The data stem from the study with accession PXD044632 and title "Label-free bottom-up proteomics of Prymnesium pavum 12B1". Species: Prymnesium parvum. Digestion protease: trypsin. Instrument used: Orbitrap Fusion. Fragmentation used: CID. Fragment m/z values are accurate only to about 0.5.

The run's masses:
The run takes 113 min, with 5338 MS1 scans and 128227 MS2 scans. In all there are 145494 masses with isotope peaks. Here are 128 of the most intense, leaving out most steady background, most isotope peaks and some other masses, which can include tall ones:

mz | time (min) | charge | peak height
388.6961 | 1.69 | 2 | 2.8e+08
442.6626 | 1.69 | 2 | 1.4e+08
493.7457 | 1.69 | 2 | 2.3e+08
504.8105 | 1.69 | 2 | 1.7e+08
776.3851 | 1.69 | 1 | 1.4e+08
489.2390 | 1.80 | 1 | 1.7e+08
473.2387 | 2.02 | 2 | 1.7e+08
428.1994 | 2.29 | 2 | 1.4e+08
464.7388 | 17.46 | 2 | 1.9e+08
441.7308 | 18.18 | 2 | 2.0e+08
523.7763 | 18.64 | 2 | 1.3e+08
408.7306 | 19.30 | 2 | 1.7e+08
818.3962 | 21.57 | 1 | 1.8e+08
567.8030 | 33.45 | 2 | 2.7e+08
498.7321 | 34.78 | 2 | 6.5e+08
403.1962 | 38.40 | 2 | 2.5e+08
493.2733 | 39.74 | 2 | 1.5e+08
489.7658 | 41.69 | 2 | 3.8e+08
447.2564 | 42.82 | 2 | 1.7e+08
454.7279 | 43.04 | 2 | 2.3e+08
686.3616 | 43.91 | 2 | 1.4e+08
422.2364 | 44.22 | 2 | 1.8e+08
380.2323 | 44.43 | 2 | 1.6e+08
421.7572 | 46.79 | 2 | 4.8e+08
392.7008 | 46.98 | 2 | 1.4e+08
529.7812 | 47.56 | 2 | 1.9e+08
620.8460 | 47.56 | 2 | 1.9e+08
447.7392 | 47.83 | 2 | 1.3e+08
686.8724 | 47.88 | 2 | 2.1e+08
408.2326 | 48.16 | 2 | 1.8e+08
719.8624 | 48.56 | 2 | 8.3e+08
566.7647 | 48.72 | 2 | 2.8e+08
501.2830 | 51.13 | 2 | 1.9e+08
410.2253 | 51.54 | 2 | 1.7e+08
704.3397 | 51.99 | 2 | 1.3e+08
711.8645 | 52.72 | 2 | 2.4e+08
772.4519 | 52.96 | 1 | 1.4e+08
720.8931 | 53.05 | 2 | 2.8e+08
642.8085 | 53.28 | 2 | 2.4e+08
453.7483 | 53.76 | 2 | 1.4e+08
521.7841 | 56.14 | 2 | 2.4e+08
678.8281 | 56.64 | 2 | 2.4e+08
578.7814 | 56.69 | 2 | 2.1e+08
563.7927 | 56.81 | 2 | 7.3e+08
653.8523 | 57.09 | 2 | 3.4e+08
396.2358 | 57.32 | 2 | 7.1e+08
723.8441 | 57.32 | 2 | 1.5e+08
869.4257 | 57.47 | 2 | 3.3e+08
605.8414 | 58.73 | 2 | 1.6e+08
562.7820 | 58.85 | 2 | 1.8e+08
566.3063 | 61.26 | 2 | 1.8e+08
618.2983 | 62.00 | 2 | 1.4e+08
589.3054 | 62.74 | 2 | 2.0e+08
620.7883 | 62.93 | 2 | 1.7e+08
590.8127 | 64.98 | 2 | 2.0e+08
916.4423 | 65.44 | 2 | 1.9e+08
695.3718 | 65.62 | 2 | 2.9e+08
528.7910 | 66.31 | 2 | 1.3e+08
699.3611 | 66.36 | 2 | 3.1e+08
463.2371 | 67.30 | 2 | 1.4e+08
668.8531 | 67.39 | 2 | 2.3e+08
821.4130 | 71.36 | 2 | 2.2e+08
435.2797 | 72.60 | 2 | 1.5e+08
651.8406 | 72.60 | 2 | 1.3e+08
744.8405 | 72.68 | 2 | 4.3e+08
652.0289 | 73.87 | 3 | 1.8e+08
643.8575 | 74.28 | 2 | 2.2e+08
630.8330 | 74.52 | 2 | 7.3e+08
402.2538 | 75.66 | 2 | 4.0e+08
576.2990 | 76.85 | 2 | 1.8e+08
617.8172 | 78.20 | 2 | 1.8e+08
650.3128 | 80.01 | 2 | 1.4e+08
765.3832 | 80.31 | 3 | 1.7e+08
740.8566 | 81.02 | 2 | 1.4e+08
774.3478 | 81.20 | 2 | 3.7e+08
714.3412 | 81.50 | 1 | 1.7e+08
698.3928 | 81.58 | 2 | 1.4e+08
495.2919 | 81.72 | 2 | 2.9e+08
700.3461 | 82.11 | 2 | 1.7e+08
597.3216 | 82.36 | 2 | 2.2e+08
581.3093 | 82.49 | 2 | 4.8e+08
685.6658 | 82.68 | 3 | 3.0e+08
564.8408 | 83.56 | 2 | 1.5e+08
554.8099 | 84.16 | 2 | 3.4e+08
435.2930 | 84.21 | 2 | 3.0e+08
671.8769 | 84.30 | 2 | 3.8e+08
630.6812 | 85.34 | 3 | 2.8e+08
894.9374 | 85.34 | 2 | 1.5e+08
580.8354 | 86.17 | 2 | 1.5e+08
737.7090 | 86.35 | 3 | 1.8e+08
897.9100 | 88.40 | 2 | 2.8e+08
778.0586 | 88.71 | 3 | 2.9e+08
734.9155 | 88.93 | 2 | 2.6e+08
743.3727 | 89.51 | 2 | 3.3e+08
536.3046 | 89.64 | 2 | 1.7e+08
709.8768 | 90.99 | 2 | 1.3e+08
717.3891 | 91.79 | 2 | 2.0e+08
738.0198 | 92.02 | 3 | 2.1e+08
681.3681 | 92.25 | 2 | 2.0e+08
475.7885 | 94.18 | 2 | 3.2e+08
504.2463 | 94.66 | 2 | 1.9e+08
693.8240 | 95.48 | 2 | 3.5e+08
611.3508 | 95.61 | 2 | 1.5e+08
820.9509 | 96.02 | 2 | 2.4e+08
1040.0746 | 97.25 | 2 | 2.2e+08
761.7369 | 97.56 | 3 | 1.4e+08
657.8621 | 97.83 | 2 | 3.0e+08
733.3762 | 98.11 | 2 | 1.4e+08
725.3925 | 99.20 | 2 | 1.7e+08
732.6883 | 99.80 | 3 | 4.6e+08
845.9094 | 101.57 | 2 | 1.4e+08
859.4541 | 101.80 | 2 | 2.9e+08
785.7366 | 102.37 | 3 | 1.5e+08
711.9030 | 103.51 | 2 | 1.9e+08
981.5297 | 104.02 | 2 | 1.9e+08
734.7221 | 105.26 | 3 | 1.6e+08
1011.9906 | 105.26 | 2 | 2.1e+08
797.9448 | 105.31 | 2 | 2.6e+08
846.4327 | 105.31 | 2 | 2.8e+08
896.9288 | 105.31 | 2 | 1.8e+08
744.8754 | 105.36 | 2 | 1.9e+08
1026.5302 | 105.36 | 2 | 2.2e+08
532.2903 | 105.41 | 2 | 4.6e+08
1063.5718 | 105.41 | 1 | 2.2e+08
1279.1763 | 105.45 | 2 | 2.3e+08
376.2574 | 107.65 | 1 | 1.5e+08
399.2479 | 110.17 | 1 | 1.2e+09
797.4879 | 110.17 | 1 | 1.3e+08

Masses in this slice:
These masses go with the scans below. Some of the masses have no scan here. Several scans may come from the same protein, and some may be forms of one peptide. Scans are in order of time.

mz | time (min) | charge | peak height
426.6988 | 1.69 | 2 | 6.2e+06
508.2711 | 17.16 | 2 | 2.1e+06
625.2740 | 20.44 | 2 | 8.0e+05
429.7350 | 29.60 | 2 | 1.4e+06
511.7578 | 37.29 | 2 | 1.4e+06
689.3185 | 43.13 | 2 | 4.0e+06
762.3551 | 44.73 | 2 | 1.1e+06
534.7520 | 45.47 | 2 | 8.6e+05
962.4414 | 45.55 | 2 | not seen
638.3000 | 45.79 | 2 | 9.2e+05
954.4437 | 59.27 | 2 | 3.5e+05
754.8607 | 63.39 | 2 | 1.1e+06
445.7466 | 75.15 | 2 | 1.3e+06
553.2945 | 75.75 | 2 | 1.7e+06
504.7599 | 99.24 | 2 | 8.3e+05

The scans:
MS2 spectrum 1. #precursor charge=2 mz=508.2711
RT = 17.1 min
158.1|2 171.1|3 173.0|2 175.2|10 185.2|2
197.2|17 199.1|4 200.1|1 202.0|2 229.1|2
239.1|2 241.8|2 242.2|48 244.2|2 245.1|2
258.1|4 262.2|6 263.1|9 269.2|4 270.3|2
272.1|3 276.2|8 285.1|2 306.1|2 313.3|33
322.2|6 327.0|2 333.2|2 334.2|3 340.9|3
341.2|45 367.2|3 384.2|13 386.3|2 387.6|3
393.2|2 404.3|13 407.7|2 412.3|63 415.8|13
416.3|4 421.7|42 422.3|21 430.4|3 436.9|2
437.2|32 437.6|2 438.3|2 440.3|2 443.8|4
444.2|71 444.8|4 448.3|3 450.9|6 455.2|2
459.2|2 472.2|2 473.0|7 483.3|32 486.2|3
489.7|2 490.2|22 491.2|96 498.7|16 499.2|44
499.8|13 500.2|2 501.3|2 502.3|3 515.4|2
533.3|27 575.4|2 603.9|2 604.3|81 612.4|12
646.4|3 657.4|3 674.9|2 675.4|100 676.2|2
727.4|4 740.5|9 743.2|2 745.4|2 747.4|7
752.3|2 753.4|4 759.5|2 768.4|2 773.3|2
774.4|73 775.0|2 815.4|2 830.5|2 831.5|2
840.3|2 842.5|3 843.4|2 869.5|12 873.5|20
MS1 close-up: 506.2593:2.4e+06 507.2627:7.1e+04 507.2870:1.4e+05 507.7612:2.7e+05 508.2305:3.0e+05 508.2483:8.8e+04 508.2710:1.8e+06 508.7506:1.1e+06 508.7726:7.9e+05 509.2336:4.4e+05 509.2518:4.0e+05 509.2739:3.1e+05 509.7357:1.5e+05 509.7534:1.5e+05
Fragment matches:
| m/z | ion |
|---|---|
| 242.2 | b3 |
| 276.2 | y2 |
| 313.3 | a4 |
| 341.2 | b4 |
| 404.3 | y3 |
| 412.3 | b5 |
| 437.2 | y8++ |
| 483.3 | b6 |
| 499.2 | precursor-H2O++ |
| 533.3 | y4 |
| 604.3 | y5 |
| 612.4 | b7 |
| 657.4 | y6-H2O |
| 675.4 | y6 |
| 676.2 | y6 13C |
| 740.5 | b8 |
| 774.4 | y7 |
| 869.5 | b9 |
| 873.5 | y8 |
Possible identities:
#1 AAVVAAEQEK (0.99)
Protein: Uncharacterized protein (AB1Y20_001093, A0AB34JCY3)

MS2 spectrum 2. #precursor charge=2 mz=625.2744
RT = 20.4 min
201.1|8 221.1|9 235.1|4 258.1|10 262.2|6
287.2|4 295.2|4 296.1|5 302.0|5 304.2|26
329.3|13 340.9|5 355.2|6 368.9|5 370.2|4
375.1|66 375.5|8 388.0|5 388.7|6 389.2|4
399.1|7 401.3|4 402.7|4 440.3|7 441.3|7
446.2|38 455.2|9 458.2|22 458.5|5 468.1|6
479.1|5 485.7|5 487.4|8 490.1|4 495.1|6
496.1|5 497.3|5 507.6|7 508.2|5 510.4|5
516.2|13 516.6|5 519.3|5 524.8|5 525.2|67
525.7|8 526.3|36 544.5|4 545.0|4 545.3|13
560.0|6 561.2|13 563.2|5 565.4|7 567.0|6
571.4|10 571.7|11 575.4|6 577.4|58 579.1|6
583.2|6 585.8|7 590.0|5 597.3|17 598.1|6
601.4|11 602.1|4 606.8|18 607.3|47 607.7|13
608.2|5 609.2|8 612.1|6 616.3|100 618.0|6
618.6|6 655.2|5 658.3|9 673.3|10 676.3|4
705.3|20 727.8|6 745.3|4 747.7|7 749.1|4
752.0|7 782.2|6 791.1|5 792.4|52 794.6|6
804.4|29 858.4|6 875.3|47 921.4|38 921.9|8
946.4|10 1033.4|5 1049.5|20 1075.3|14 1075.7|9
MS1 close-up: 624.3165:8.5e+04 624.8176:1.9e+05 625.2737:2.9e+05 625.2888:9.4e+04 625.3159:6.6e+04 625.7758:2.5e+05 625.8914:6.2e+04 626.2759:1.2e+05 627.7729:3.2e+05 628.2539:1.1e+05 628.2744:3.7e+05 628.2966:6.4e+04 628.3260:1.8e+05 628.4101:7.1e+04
Fragment matches:
| m/z | ion |
|---|---|
| 201.1 | b2 |
| 304.2 | y2 |
| 329.3 | b3 |
| 375.1 | y3 |
| 446.2 | y4 |
| 458.2 | b4 |
| 516.2 | y9-H2O++ |
| 525.2 | y9++ |
| 545.3 | b5 |
| 577.4 | y5 |
| 616.3 | precursor-H2O++ |
| 673.3 | b6 |
| 705.3 | y6 |
| 792.4 | y7 |
| 804.4 | b7 |
| 858.4 | b8-NH3 |
| 875.3 | b8 |
| 921.4 | y8 |
| 946.4 | b9 |
| 1049.5 | y9 |
| 1075.3 | b10 |
Possible identities:
#1 AEQESQMAAER (0.99)
Protein: Uncharacterized protein (AB1Y20_001093, A0AB34JCY3)

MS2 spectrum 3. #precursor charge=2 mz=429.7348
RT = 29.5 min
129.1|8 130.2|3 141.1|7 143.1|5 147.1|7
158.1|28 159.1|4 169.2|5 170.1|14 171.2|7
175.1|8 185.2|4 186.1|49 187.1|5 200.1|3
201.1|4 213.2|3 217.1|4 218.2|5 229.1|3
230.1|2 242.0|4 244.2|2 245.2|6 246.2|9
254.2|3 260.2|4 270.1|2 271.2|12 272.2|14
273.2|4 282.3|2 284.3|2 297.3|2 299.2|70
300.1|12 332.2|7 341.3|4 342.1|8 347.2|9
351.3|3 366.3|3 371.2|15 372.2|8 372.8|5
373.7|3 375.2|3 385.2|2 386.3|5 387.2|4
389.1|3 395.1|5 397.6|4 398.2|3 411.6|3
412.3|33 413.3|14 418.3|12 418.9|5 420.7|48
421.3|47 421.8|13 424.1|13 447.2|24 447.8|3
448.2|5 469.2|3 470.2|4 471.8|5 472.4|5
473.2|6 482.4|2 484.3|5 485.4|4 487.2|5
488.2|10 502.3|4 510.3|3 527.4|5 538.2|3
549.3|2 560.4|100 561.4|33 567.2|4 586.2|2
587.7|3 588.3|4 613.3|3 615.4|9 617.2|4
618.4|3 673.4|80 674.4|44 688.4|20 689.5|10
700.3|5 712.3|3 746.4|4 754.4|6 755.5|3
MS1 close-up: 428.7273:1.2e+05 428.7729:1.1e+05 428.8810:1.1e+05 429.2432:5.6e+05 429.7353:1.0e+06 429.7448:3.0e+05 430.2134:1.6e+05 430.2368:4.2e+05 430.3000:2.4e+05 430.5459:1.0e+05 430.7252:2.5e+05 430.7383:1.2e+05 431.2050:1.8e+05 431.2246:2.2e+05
Fragment matches:
| m/z | ion |
|---|---|
| 129.1 | y1-H2O |
| 147.1 | y1 |
| 158.1 | a2 |
| 169.2 | b2-NH3 |
| 186.1 | b2 |
| 244.2 | y2-NH3 |
| 271.2 | a3 |
| 299.2 | b3 |
| 332.2 | y3 |
| 412.3 | b4 |
| 420.7 | precursor-H2O++ |
| 447.2 | y4 |
| 510.3 | b5-NH3 |
| 527.4 | b5 |
| 560.4 | y5 |
| 561.4 | y5 13C |
| 673.4 | y6 |
| 674.4 | y6 13C |
| 712.3 | b7 |
Possible identities:
#1 NALLDANK (0.99)
Protein: Uncharacterized protein (AB1Y20_020150, A0AB34JSS1)

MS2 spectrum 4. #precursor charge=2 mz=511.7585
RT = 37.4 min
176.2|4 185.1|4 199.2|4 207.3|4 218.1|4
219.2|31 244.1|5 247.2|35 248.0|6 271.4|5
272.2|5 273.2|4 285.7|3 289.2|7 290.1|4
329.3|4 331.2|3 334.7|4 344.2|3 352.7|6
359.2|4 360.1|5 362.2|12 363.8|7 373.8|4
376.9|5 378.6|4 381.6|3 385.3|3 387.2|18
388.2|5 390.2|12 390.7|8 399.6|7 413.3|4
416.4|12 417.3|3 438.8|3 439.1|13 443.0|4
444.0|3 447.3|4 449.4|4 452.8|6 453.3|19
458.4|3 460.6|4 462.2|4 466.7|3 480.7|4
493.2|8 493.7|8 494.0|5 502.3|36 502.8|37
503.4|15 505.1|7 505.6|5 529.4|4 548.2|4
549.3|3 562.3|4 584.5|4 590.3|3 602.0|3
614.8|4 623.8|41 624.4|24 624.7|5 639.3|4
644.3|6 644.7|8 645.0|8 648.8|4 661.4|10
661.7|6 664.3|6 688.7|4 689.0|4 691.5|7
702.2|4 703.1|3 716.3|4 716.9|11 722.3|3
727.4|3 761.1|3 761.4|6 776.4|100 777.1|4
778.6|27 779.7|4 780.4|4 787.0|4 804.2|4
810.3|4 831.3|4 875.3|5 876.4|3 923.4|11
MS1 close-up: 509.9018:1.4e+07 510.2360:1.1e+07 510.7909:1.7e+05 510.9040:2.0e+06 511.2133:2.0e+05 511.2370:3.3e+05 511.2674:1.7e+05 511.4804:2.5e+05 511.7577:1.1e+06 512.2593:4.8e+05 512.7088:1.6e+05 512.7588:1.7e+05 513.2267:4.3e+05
Fragment matches:
| m/z | ion |
|---|---|
| 218.1 | y2 |
| 219.2 | a2 |
| 247.2 | b2 |
| 289.2 | y3 |
| 344.2 | b3-H2O |
| 362.2 | b3 |
| 453.3 | y9-H2O++ |
| 502.8 | precursor-H2O++ |
| 562.3 | b5 |
| 661.4 | y7 |
| 776.4 | y8 |
| 923.4 | y9 |
Possible identities:
#1 VFDAETAAAK (0.99)
Protein: Uncharacterized protein (AB1Y20_001093, A0AB34JCY3)

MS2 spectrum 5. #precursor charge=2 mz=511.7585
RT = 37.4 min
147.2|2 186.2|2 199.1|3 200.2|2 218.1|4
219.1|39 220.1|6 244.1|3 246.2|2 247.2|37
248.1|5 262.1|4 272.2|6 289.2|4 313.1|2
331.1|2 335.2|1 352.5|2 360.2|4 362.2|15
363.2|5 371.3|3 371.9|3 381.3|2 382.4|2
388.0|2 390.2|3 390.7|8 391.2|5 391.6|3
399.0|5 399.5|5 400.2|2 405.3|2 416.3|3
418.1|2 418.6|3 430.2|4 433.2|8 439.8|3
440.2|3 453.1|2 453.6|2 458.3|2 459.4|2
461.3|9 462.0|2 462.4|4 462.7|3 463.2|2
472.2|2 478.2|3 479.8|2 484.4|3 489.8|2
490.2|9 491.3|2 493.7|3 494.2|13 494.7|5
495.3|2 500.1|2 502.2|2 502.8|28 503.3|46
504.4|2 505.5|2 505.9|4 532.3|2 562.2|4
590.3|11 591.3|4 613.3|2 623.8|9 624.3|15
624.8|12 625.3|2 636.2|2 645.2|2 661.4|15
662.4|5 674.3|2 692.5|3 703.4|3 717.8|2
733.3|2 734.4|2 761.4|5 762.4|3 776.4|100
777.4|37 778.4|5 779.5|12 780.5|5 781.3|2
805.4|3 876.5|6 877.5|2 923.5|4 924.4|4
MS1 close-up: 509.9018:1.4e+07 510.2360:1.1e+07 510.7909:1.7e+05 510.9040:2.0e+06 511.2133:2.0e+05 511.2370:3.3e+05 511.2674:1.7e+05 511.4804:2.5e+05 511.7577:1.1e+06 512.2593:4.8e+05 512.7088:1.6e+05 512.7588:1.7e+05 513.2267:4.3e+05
Same precursor as scan 4 and at about the same time. Recurring here: that scan's b2, b3, b5, y2, y3, y7, y8 and y9.
Fragment matches:
| m/z | ion |
|---|---|
| 218.1 | y2 |
| 219.1 | a2 |
| 247.2 | b2 |
| 272.2 | y3-NH3 |
| 289.2 | y3 |
| 360.2 | y4 |
| 362.2 | b3 |
| 363.2 | b3 13C |
| 433.2 | b4 |
| 461.3 | y5 |
| 502.8 | precursor-H2O++ |
| 562.2 | b5 |
| 590.3 | y6 |
| 591.3 | y6 13C |
| 661.4 | y7 |
| 662.4 | y7 13C |
| 734.4 | b7 |
| 776.4 | y8 |
| 777.4 | y8 13C |
| 805.4 | b8 |
| 876.5 | b9 |
| 877.5 | b9 13C |
| 923.5 | y9 |
Possible identities:
#1 VFDAETAAAK (0.99)
Protein: Uncharacterized protein (AB1Y20_001093, A0AB34JCY3)

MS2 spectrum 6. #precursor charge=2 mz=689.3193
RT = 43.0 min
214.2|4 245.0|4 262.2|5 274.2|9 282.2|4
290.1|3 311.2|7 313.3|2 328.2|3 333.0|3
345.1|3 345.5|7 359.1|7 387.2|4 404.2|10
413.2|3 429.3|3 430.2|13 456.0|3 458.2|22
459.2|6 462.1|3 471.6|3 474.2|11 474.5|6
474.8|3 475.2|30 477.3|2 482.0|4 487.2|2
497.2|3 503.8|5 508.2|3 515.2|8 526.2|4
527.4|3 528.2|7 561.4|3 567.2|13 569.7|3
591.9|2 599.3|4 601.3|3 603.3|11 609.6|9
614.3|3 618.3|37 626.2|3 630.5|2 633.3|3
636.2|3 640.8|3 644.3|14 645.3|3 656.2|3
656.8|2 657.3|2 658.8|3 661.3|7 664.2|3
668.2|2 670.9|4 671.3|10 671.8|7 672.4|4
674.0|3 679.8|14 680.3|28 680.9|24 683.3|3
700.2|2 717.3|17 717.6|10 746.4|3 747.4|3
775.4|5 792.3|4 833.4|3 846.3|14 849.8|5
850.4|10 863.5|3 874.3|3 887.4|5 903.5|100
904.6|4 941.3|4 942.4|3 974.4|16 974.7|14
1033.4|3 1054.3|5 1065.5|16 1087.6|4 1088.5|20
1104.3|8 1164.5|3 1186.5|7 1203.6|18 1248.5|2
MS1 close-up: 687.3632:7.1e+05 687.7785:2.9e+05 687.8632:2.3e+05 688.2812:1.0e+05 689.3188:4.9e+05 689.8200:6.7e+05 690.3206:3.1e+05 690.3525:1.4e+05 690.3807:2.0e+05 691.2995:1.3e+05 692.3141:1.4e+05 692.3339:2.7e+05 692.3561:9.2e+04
Fragment matches:
| m/z | ion |
|---|---|
| 262.2 | a3 |
| 274.2 | y2 |
| 290.1 | b3 |
| 328.2 | y3-NH3 |
| 387.2 | b4-NH3 |
| 404.2 | b4 |
| 458.2 | b5-NH3 |
| 459.2 | b5-NH3 13C |
| 474.2 | y4 |
| 475.2 | b5 |
| 515.2 | b6-NH3 |
| 603.3 | y5 |
| 618.3 | y11++ |
| 644.3 | b7-NH3 |
| 645.3 | b7-NH3 13C |
| 661.3 | b7 |
| 680.3 | precursor-H2O++ |
| 717.3 | y6 |
| 775.4 | b8 |
| 846.3 | y7 |
| 887.4 | b9-NH3 |
| 903.5 | y8 |
| 904.6 | y8 13C |
| 974.4 | y9 |
| 1033.4 | b10 |
| 1088.5 | y10 |
| 1104.3 | b11 |
| 1186.5 | b12-NH3 |
| 1203.6 | b12 |
Possible identities:
#1 AAFNAGENEEAVR (0.99)
Protein: Uncharacterized protein (AB1Y20_020150, A0AB34JSS1)

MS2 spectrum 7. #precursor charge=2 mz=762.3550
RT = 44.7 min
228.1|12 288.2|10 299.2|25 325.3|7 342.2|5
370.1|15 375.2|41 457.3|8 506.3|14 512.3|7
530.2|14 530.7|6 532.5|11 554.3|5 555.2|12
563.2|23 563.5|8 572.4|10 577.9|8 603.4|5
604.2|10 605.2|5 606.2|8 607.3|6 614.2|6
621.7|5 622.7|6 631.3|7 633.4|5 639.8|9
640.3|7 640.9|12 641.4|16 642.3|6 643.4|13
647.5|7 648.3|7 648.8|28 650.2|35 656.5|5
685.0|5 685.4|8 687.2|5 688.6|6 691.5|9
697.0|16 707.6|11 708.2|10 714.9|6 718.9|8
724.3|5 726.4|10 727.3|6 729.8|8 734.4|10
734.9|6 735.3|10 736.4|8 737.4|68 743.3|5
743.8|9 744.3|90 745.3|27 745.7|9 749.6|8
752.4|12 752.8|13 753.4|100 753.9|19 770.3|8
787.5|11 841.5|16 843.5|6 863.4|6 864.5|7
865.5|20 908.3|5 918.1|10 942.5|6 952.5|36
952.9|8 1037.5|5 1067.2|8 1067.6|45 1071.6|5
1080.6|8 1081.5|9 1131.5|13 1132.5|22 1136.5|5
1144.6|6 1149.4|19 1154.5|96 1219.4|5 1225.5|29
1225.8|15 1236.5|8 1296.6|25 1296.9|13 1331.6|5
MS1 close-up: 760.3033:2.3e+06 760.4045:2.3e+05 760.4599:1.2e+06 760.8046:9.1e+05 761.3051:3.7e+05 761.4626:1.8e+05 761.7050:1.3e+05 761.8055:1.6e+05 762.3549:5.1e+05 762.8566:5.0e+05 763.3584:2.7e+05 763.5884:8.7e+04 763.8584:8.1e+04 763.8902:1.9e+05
Fragment matches:
| m/z | ion |
|---|---|
| 228.1 | b2 |
| 288.2 | y2 |
| 299.2 | b3 |
| 342.2 | a4 |
| 370.1 | b4 |
| 375.2 | y3 |
| 457.3 | b5 |
| 506.3 | y4 |
| 554.3 | b6-H2O |
| 555.2 | b6-NH3 |
| 563.2 | y5 |
| 572.4 | b6 |
| 577.9 | y11++ |
| 631.3 | a7 |
| 633.4 | y6-NH3 |
| 641.4 | b7-H2O |
| 648.8 | y13++ |
| 650.2 | y6 |
| 737.4 | y7 |
| 753.4 | precursor-H2O++ |
| 770.3 | b8-NH3 |
| 787.5 | b8 |
| 865.5 | y8 |
| 952.5 | y9 |
| 1067.6 | y10 |
| 1131.5 | b12-H2O |
| 1132.5 | b12-NH3 |
| 1136.5 | y11-H2O |
| 1149.4 | b12 |
| 1154.5 | y11 |
| 1219.4 | b13-NH3 |
| 1225.5 | y12 |
| 1236.5 | b13 |
| 1296.6 | y13 |
| 1331.6 | b14-H2O |
Possible identities:
#1 INAASDSQSSGMSLR (0.99)
Protein: Uncharacterized protein (AB1Y20_001093, A0AB34JCY3)

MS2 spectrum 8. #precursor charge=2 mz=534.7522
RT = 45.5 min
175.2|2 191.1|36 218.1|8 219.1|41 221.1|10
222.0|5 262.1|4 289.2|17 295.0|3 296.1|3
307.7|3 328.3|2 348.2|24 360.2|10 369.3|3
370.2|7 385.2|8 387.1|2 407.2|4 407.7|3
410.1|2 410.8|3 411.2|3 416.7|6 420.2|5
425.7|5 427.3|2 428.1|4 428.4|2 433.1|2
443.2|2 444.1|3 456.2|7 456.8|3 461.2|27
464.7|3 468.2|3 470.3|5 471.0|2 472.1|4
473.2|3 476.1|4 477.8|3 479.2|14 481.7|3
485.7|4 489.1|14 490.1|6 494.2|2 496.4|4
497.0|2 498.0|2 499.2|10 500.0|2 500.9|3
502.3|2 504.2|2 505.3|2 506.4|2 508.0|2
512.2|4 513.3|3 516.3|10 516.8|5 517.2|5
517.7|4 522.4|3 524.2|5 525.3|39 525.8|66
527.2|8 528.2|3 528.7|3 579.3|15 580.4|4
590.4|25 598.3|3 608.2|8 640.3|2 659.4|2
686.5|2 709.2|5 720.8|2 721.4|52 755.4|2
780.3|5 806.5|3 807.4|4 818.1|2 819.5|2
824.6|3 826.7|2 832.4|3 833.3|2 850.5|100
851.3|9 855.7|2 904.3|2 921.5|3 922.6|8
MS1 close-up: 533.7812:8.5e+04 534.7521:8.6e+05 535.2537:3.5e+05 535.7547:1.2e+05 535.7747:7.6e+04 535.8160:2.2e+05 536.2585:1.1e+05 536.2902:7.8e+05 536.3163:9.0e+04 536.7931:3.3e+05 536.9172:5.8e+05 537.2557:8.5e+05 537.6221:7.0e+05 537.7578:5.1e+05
Fragment matches:
| m/z | ion |
|---|---|
| 191.1 | a2 |
| 218.1 | y2 |
| 219.1 | b2 |
| 289.2 | y3 |
| 348.2 | b3 |
| 360.2 | y4 |
| 443.2 | y5-H2O |
| 461.2 | b4-H2O or y5 |
| 479.2 | b4 |
| 499.2 | y9++ |
| 525.8 | precursor-H2O++ |
| 590.4 | y6 |
| 608.2 | b5 |
| 709.2 | b6 |
| 721.4 | y7 |
| 780.3 | b7 |
| 832.4 | y8-H2O |
| 850.5 | y8 |
Possible identities:
#1 AFEMETAAAK (0.99)
Protein: Uncharacterized protein (AB1Y20_001093, A0AB34JCY3)

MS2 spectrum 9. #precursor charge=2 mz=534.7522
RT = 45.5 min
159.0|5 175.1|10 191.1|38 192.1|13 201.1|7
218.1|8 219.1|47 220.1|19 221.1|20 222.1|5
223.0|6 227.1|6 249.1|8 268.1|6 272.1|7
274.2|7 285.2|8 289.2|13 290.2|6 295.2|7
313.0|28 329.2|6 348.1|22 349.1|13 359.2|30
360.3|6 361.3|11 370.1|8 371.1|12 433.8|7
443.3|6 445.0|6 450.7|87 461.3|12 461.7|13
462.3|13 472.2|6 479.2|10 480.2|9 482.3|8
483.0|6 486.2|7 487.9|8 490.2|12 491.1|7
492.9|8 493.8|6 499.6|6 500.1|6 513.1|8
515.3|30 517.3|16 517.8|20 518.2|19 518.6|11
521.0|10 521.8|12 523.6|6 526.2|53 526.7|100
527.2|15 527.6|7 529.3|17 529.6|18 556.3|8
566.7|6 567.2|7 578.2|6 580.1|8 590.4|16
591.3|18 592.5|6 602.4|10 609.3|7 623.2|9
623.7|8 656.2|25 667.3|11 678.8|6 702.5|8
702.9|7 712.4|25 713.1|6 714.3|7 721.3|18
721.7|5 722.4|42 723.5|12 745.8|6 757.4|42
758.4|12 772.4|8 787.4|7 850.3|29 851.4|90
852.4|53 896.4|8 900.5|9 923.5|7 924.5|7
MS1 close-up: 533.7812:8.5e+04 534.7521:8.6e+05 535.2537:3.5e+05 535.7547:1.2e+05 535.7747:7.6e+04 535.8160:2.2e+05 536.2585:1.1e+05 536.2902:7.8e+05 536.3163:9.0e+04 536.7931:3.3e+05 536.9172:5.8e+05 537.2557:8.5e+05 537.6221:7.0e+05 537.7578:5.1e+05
Same precursor as scan 8 and at about the same time. The peaks in common include that scan's b2, b3, b4, y2, y3, y6, y7 and y8.
Fragment matches:
| m/z | ion |
|---|---|
| 191.1 | a2 |
| 218.1 | y2 |
| 219.1 | b2 |
| 272.1 | y3-NH3 |
| 289.2 | y3 |
| 348.1 | b3 |
| 361.3 | y7++ |
| 443.3 | y5-H2O |
| 461.3 | y5 or b4-H2O |
| 479.2 | b4 |
| 526.7 | precursor-NH3++ |
| 590.4 | y6 |
| 721.3 | y7 |
| 850.3 | y8 |
| 851.4 | b8 |
| 852.4 | b8 13C |
Possible identities:
#1 AFEMETAAAK (0.99)
Protein: Uncharacterized protein (AB1Y20_001093, A0AB34JCY3)

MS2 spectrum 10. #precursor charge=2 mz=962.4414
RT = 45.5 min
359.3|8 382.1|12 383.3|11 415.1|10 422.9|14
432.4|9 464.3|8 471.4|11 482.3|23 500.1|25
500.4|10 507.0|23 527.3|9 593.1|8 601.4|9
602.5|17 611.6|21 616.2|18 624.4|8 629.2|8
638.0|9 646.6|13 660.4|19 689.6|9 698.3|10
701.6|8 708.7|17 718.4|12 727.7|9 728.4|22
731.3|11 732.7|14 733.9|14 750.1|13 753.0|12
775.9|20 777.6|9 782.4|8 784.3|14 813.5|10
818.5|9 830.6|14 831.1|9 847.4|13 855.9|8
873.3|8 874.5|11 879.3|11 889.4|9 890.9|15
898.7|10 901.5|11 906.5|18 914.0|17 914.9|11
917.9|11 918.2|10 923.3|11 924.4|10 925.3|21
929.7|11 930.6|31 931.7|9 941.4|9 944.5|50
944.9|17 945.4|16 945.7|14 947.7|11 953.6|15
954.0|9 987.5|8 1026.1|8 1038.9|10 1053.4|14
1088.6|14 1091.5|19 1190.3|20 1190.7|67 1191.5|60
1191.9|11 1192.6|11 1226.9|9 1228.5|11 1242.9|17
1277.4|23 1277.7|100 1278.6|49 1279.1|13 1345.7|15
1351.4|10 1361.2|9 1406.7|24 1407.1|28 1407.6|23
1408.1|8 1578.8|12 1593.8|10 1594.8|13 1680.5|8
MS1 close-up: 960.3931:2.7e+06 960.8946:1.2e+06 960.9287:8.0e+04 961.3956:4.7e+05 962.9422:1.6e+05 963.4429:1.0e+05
Fragment matches:
| m/z | ion |
|---|---|
| 500.4 | b5-H2O |
| 629.2 | b6-H2O |
| 660.4 | y6 |
| 813.5 | b8-H2O |
| 818.5 | y8 |
| 953.6 | precursor-H2O++ |
| 1088.6 | b10-H2O |
| 1190.7 | y11 |
| 1277.7 | y12 |
| 1278.6 | y12 13C |
| 1406.7 | y13 |
| 1593.8 | b15 |
Possible identities:
#1 TETSVESPQM[Oxidation]GTSIESPK (0.99)
Protein: Uncharacterized protein (AB1Y20_001093, A0AB34JCY3)

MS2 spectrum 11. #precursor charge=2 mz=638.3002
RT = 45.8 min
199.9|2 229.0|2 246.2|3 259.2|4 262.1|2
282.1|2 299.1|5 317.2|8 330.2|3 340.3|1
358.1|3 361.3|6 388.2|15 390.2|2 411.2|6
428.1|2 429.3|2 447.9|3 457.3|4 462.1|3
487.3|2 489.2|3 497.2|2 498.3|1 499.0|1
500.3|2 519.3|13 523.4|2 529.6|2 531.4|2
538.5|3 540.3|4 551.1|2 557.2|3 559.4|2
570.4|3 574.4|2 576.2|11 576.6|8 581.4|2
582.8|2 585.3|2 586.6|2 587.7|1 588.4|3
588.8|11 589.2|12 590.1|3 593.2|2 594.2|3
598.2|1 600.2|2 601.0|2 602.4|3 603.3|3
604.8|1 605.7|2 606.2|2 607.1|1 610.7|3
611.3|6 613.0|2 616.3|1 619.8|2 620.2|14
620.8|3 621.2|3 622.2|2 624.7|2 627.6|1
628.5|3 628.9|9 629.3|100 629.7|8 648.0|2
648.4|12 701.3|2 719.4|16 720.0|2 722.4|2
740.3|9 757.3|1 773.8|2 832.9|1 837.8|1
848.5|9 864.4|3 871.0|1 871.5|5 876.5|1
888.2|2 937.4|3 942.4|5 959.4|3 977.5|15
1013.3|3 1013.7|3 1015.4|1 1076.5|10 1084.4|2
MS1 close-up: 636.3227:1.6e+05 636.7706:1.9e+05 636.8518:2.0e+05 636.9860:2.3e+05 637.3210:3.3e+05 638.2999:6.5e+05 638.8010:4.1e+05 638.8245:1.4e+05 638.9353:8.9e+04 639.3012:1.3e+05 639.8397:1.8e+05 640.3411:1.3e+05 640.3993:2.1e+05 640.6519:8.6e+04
Fragment matches:
| m/z | ion |
|---|---|
| 246.2 | y2 |
| 317.2 | y3 |
| 388.2 | y4 |
| 411.2 | b4-NH3 |
| 519.3 | y5 |
| 540.3 | b5-NH3 |
| 557.2 | b5 |
| 611.3 | b6-NH3 |
| 628.5 | b6 |
| 629.3 | precursor-H2O++ |
| 648.4 | y6 |
| 701.3 | y7-H2O |
| 719.4 | y7 |
| 740.3 | b7-NH3 |
| 848.5 | y8 |
| 871.5 | b8-NH3 |
| 942.4 | b9-NH3 |
| 977.5 | y9 |
| 1076.5 | y10 |
Possible identities:
#1 QAVEEAEMAAAR (0.99)
Protein: Uncharacterized protein (AB1Y20_001093, A0AB34JCY3)

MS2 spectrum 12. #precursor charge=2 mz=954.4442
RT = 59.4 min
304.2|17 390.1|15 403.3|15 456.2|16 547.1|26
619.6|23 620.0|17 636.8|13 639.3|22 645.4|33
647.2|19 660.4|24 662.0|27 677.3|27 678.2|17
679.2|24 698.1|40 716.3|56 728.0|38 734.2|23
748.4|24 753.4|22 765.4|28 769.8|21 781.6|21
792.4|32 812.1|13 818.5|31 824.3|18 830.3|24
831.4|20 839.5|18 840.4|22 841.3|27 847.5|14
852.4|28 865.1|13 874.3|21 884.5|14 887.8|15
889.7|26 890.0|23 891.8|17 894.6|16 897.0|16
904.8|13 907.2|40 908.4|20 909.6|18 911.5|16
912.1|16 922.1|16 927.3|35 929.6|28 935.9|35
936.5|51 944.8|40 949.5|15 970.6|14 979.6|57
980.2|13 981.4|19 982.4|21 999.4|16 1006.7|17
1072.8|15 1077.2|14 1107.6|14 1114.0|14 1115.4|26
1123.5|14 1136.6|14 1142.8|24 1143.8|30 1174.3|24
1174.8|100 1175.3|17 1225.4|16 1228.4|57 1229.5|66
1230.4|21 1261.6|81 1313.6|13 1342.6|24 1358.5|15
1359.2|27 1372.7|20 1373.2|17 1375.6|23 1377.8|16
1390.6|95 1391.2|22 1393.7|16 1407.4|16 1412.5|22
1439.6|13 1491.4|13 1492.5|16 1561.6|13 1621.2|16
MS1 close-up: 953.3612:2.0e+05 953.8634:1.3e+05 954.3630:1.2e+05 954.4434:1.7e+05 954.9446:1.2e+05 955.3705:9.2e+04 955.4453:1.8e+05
Compared with scan 10, this peptide measures about 15.99 Da lighter. Recurring here: scan 10's y6 and y8. Shifted by that mass: scan 10's y11 to 1174.8, y12 to 1261.6, y13 to 1390.6.
Fragment matches:
| m/z | ion |
|---|---|
| 304.2 | a3 |
| 647.2 | b6 |
| 660.4 | y6 |
| 716.3 | b7-H2O |
| 734.2 | b7 |
| 818.5 | y8 |
| 839.5 | y16++ |
| 949.5 | y9 |
| 1174.8 | y11 |
| 1261.6 | y12 |
| 1372.7 | y13-H2O |
| 1390.6 | y13 |
Possible identities:
#1 TETSVESPQMGTSIESPK (0.90)
Protein: Uncharacterized protein (AB1Y20_001093, A0AB34JCY3)

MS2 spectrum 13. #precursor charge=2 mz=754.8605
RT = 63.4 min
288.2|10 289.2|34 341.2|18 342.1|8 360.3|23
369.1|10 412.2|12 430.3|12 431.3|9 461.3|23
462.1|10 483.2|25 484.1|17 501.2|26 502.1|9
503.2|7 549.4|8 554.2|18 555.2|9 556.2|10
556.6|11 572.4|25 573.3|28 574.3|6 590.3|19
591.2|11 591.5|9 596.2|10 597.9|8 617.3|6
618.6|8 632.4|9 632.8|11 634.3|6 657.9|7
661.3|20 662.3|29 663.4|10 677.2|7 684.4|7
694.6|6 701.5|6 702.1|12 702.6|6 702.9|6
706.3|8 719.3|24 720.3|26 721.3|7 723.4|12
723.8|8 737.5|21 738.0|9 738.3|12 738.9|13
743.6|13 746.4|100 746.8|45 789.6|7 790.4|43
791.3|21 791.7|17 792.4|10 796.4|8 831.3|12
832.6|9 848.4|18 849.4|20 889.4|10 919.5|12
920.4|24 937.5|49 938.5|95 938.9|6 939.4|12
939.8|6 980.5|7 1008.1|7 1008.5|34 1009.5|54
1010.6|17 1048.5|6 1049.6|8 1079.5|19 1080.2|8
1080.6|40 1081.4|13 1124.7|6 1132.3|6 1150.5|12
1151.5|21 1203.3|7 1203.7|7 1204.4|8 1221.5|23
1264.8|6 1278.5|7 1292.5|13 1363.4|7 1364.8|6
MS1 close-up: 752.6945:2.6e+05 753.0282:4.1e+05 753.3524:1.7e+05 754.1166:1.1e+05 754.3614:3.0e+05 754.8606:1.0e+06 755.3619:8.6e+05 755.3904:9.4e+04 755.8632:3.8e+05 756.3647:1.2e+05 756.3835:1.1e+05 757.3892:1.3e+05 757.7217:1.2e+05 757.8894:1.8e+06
Fragment matches:
| m/z | ion |
|---|---|
| 289.2 | y3 |
| 341.2 | b4-H2O |
| 360.3 | y4 |
| 412.2 | b5-H2O |
| 430.3 | b5 |
| 461.3 | y5 |
| 483.2 | b6-H2O |
| 501.2 | b6 |
| 502.1 | b6 13C |
| 554.2 | b7-H2O |
| 555.2 | b7-H2O 13C |
| 572.4 | b7 |
| 573.3 | y6-NH3 |
| 574.3 | y6-NH3 13C |
| 590.3 | y6 |
| 661.3 | y7 |
| 701.5 | b8-H2O |
| 719.3 | b8 |
| 746.8 | precursor-NH3++ |
| 790.4 | y8 |
| 791.3 | y8 13C |
| 848.4 | b9 |
| 919.5 | b10 |
| 937.5 | y9 |
| 1008.5 | y10 |
| 1048.5 | b11 |
| 1079.5 | y11 |
| 1150.5 | y12 |
Possible identities:
#1 AASEAAAFEAETAAAK (0.99)
Protein: Uncharacterized protein (AB1Y20_001093, A0AB34JCY3)

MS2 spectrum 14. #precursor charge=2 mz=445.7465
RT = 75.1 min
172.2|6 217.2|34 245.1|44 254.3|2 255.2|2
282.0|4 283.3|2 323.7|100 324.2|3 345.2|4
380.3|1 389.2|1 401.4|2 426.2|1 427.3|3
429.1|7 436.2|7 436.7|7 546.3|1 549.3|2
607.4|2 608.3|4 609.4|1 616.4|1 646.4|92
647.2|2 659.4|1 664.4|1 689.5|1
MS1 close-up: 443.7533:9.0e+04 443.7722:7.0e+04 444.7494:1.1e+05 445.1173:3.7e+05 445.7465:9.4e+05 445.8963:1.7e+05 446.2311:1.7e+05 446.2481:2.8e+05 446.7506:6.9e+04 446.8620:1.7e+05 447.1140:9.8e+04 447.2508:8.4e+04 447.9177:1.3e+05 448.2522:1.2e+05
Fragment matches:
| m/z | ion |
|---|---|
| 217.2 | a2 |
| 245.1 | b2 |
| 323.7 | y6++ |
| 324.2 | b3-H2O |
| 345.2 | y3 |
| 436.7 | precursor-H2O++ |
| 546.3 | b5 |
| 549.3 | y5 |
| 646.4 | y6 |
| 659.4 | b6 |
Possible identities:
#1 MLPGFIGR (0.90)
Protein: Uncharacterized protein (AB1Y20_020150, A0AB34JSS1)

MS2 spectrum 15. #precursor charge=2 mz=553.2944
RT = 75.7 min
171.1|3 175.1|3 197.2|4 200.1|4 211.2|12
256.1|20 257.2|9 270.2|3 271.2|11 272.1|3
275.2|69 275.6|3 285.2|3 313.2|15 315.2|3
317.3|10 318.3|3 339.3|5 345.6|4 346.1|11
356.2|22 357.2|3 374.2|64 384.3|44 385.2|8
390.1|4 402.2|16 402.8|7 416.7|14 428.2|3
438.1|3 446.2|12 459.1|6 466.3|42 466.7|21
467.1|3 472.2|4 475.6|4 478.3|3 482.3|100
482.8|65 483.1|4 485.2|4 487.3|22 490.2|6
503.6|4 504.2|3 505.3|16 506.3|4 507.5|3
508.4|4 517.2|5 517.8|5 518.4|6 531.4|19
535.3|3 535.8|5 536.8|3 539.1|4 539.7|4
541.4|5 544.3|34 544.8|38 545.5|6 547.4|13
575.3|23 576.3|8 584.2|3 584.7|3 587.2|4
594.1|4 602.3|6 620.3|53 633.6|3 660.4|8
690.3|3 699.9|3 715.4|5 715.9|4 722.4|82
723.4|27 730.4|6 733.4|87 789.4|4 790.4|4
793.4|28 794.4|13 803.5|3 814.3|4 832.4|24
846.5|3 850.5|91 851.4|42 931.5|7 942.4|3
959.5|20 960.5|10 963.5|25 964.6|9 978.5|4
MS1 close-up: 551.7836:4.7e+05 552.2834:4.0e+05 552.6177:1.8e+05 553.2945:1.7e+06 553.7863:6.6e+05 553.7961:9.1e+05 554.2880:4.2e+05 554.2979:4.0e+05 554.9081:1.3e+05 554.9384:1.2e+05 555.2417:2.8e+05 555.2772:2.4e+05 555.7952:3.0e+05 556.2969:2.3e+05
Fragment matches:
| m/z | ion |
|---|---|
| 256.1 | b3 |
| 285.2 | a4 |
| 313.2 | b4 |
| 317.3 | y3 |
| 356.2 | a5 |
| 384.3 | b5 |
| 385.2 | b5 13C |
| 416.7 | y8-H2O++ |
| 446.2 | y4 |
| 482.3 | y9++ |
| 531.4 | b6 |
| 544.3 | precursor-H2O++ |
| 575.3 | y5 |
| 576.3 | y5 13C |
| 660.4 | b7 |
| 722.4 | y6 |
| 723.4 | y6 13C |
| 789.4 | b8 |
| 793.4 | y7 |
| 794.4 | y7 13C |
| 832.4 | y8-H2O |
| 846.5 | b9 |
| 850.5 | y8 |
| 851.4 | y8 13C |
| 959.5 | b10 |
| 960.5 | b10 13C |
| 963.5 | y9 |
| 964.6 | y9 13C |
Possible identities:
#1 AALGAFEEGLK (0.99)
Protein: Uncharacterized protein (AB1Y20_020150, A0AB34JSS1)

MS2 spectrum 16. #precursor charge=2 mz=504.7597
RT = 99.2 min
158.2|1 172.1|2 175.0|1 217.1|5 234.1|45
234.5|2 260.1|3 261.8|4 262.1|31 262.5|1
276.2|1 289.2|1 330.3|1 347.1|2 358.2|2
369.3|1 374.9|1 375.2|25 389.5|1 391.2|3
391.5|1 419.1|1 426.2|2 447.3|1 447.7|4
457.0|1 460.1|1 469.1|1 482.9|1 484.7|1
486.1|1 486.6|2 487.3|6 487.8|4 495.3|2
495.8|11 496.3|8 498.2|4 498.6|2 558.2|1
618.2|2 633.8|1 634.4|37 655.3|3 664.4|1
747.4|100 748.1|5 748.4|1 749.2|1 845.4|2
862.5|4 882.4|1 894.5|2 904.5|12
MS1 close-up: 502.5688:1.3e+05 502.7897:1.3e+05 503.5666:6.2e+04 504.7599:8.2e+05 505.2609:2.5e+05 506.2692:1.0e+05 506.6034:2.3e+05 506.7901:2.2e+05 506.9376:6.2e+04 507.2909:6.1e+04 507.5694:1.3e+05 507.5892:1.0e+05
Fragment matches:
| m/z | ion |
|---|---|
| 234.1 | a2 |
| 260.1 | y2 |
| 262.1 | b2 |
| 347.1 | a3 |
| 375.2 | b3 |
| 391.2 | y3 |
| 447.7 | y7++ |
| 495.8 | precursor-H2O++ |
| 618.2 | b5 |
| 634.4 | y5 |
| 747.4 | y6 |
| 862.5 | b7 |
Possible identities:
#1 NFIQDMLK (0.99)
Protein: Uncharacterized protein (AB1Y20_001093, A0AB34JCY3)

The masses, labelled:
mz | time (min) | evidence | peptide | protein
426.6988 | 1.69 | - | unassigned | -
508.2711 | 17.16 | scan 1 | AAVVAAEQEK | Uncharacterized protein (A0AB34JCY3)
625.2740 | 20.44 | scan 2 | AEQESQMAAER | Uncharacterized protein (A0AB34JCY3)
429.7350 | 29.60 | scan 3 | NALLDANK | Uncharacterized protein (A0AB34JSS1)
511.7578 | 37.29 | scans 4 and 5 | VFDAETAAAK | Uncharacterized protein (A0AB34JCY3)
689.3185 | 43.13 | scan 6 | AAFNAGENEEAVR | Uncharacterized protein (A0AB34JSS1)
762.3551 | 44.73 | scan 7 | INAASDSQSSGMSLR | Uncharacterized protein (A0AB34JCY3)
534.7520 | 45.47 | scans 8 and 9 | AFEMETAAAK | Uncharacterized protein (A0AB34JCY3)
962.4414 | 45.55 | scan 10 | TETSVESPQM[Oxidation]GTSIESPK | Uncharacterized protein (A0AB34JCY3)
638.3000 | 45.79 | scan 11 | QAVEEAEMAAAR | Uncharacterized protein (A0AB34JCY3)
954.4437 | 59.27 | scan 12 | TETSVESPQMGTSIESPK | Uncharacterized protein (A0AB34JCY3)
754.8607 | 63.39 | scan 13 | AASEAAAFEAETAAAK | Uncharacterized protein (A0AB34JCY3)
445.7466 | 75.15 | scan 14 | MLPGFIGR | Uncharacterized protein (A0AB34JSS1)
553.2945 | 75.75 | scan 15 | AALGAFEEGLK | Uncharacterized protein (A0AB34JSS1)
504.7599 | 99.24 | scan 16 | NFIQDMLK | Uncharacterized protein (A0AB34JCY3)

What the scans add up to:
- Scans 1, 2, 4, 5, 7, 8, 9, 10, 11, 12, 13 and 16: 9 peptides of Uncharacterized protein (AB1Y20_001093, A0AB34JCY3). These scans cover residues 281-292, 410-435, 602-612, 660-669, 750-759, 927-944, 1045-1052 and 1073-1087 of its 1360 residues.
- Scans 3, 6, 14 and 15: 4 peptides of Uncharacterized protein (AB1Y20_020150, A0AB34JSS1). These scans cover residues 10-22, 53-60, 87-97 and 246-253 of its 361 residues.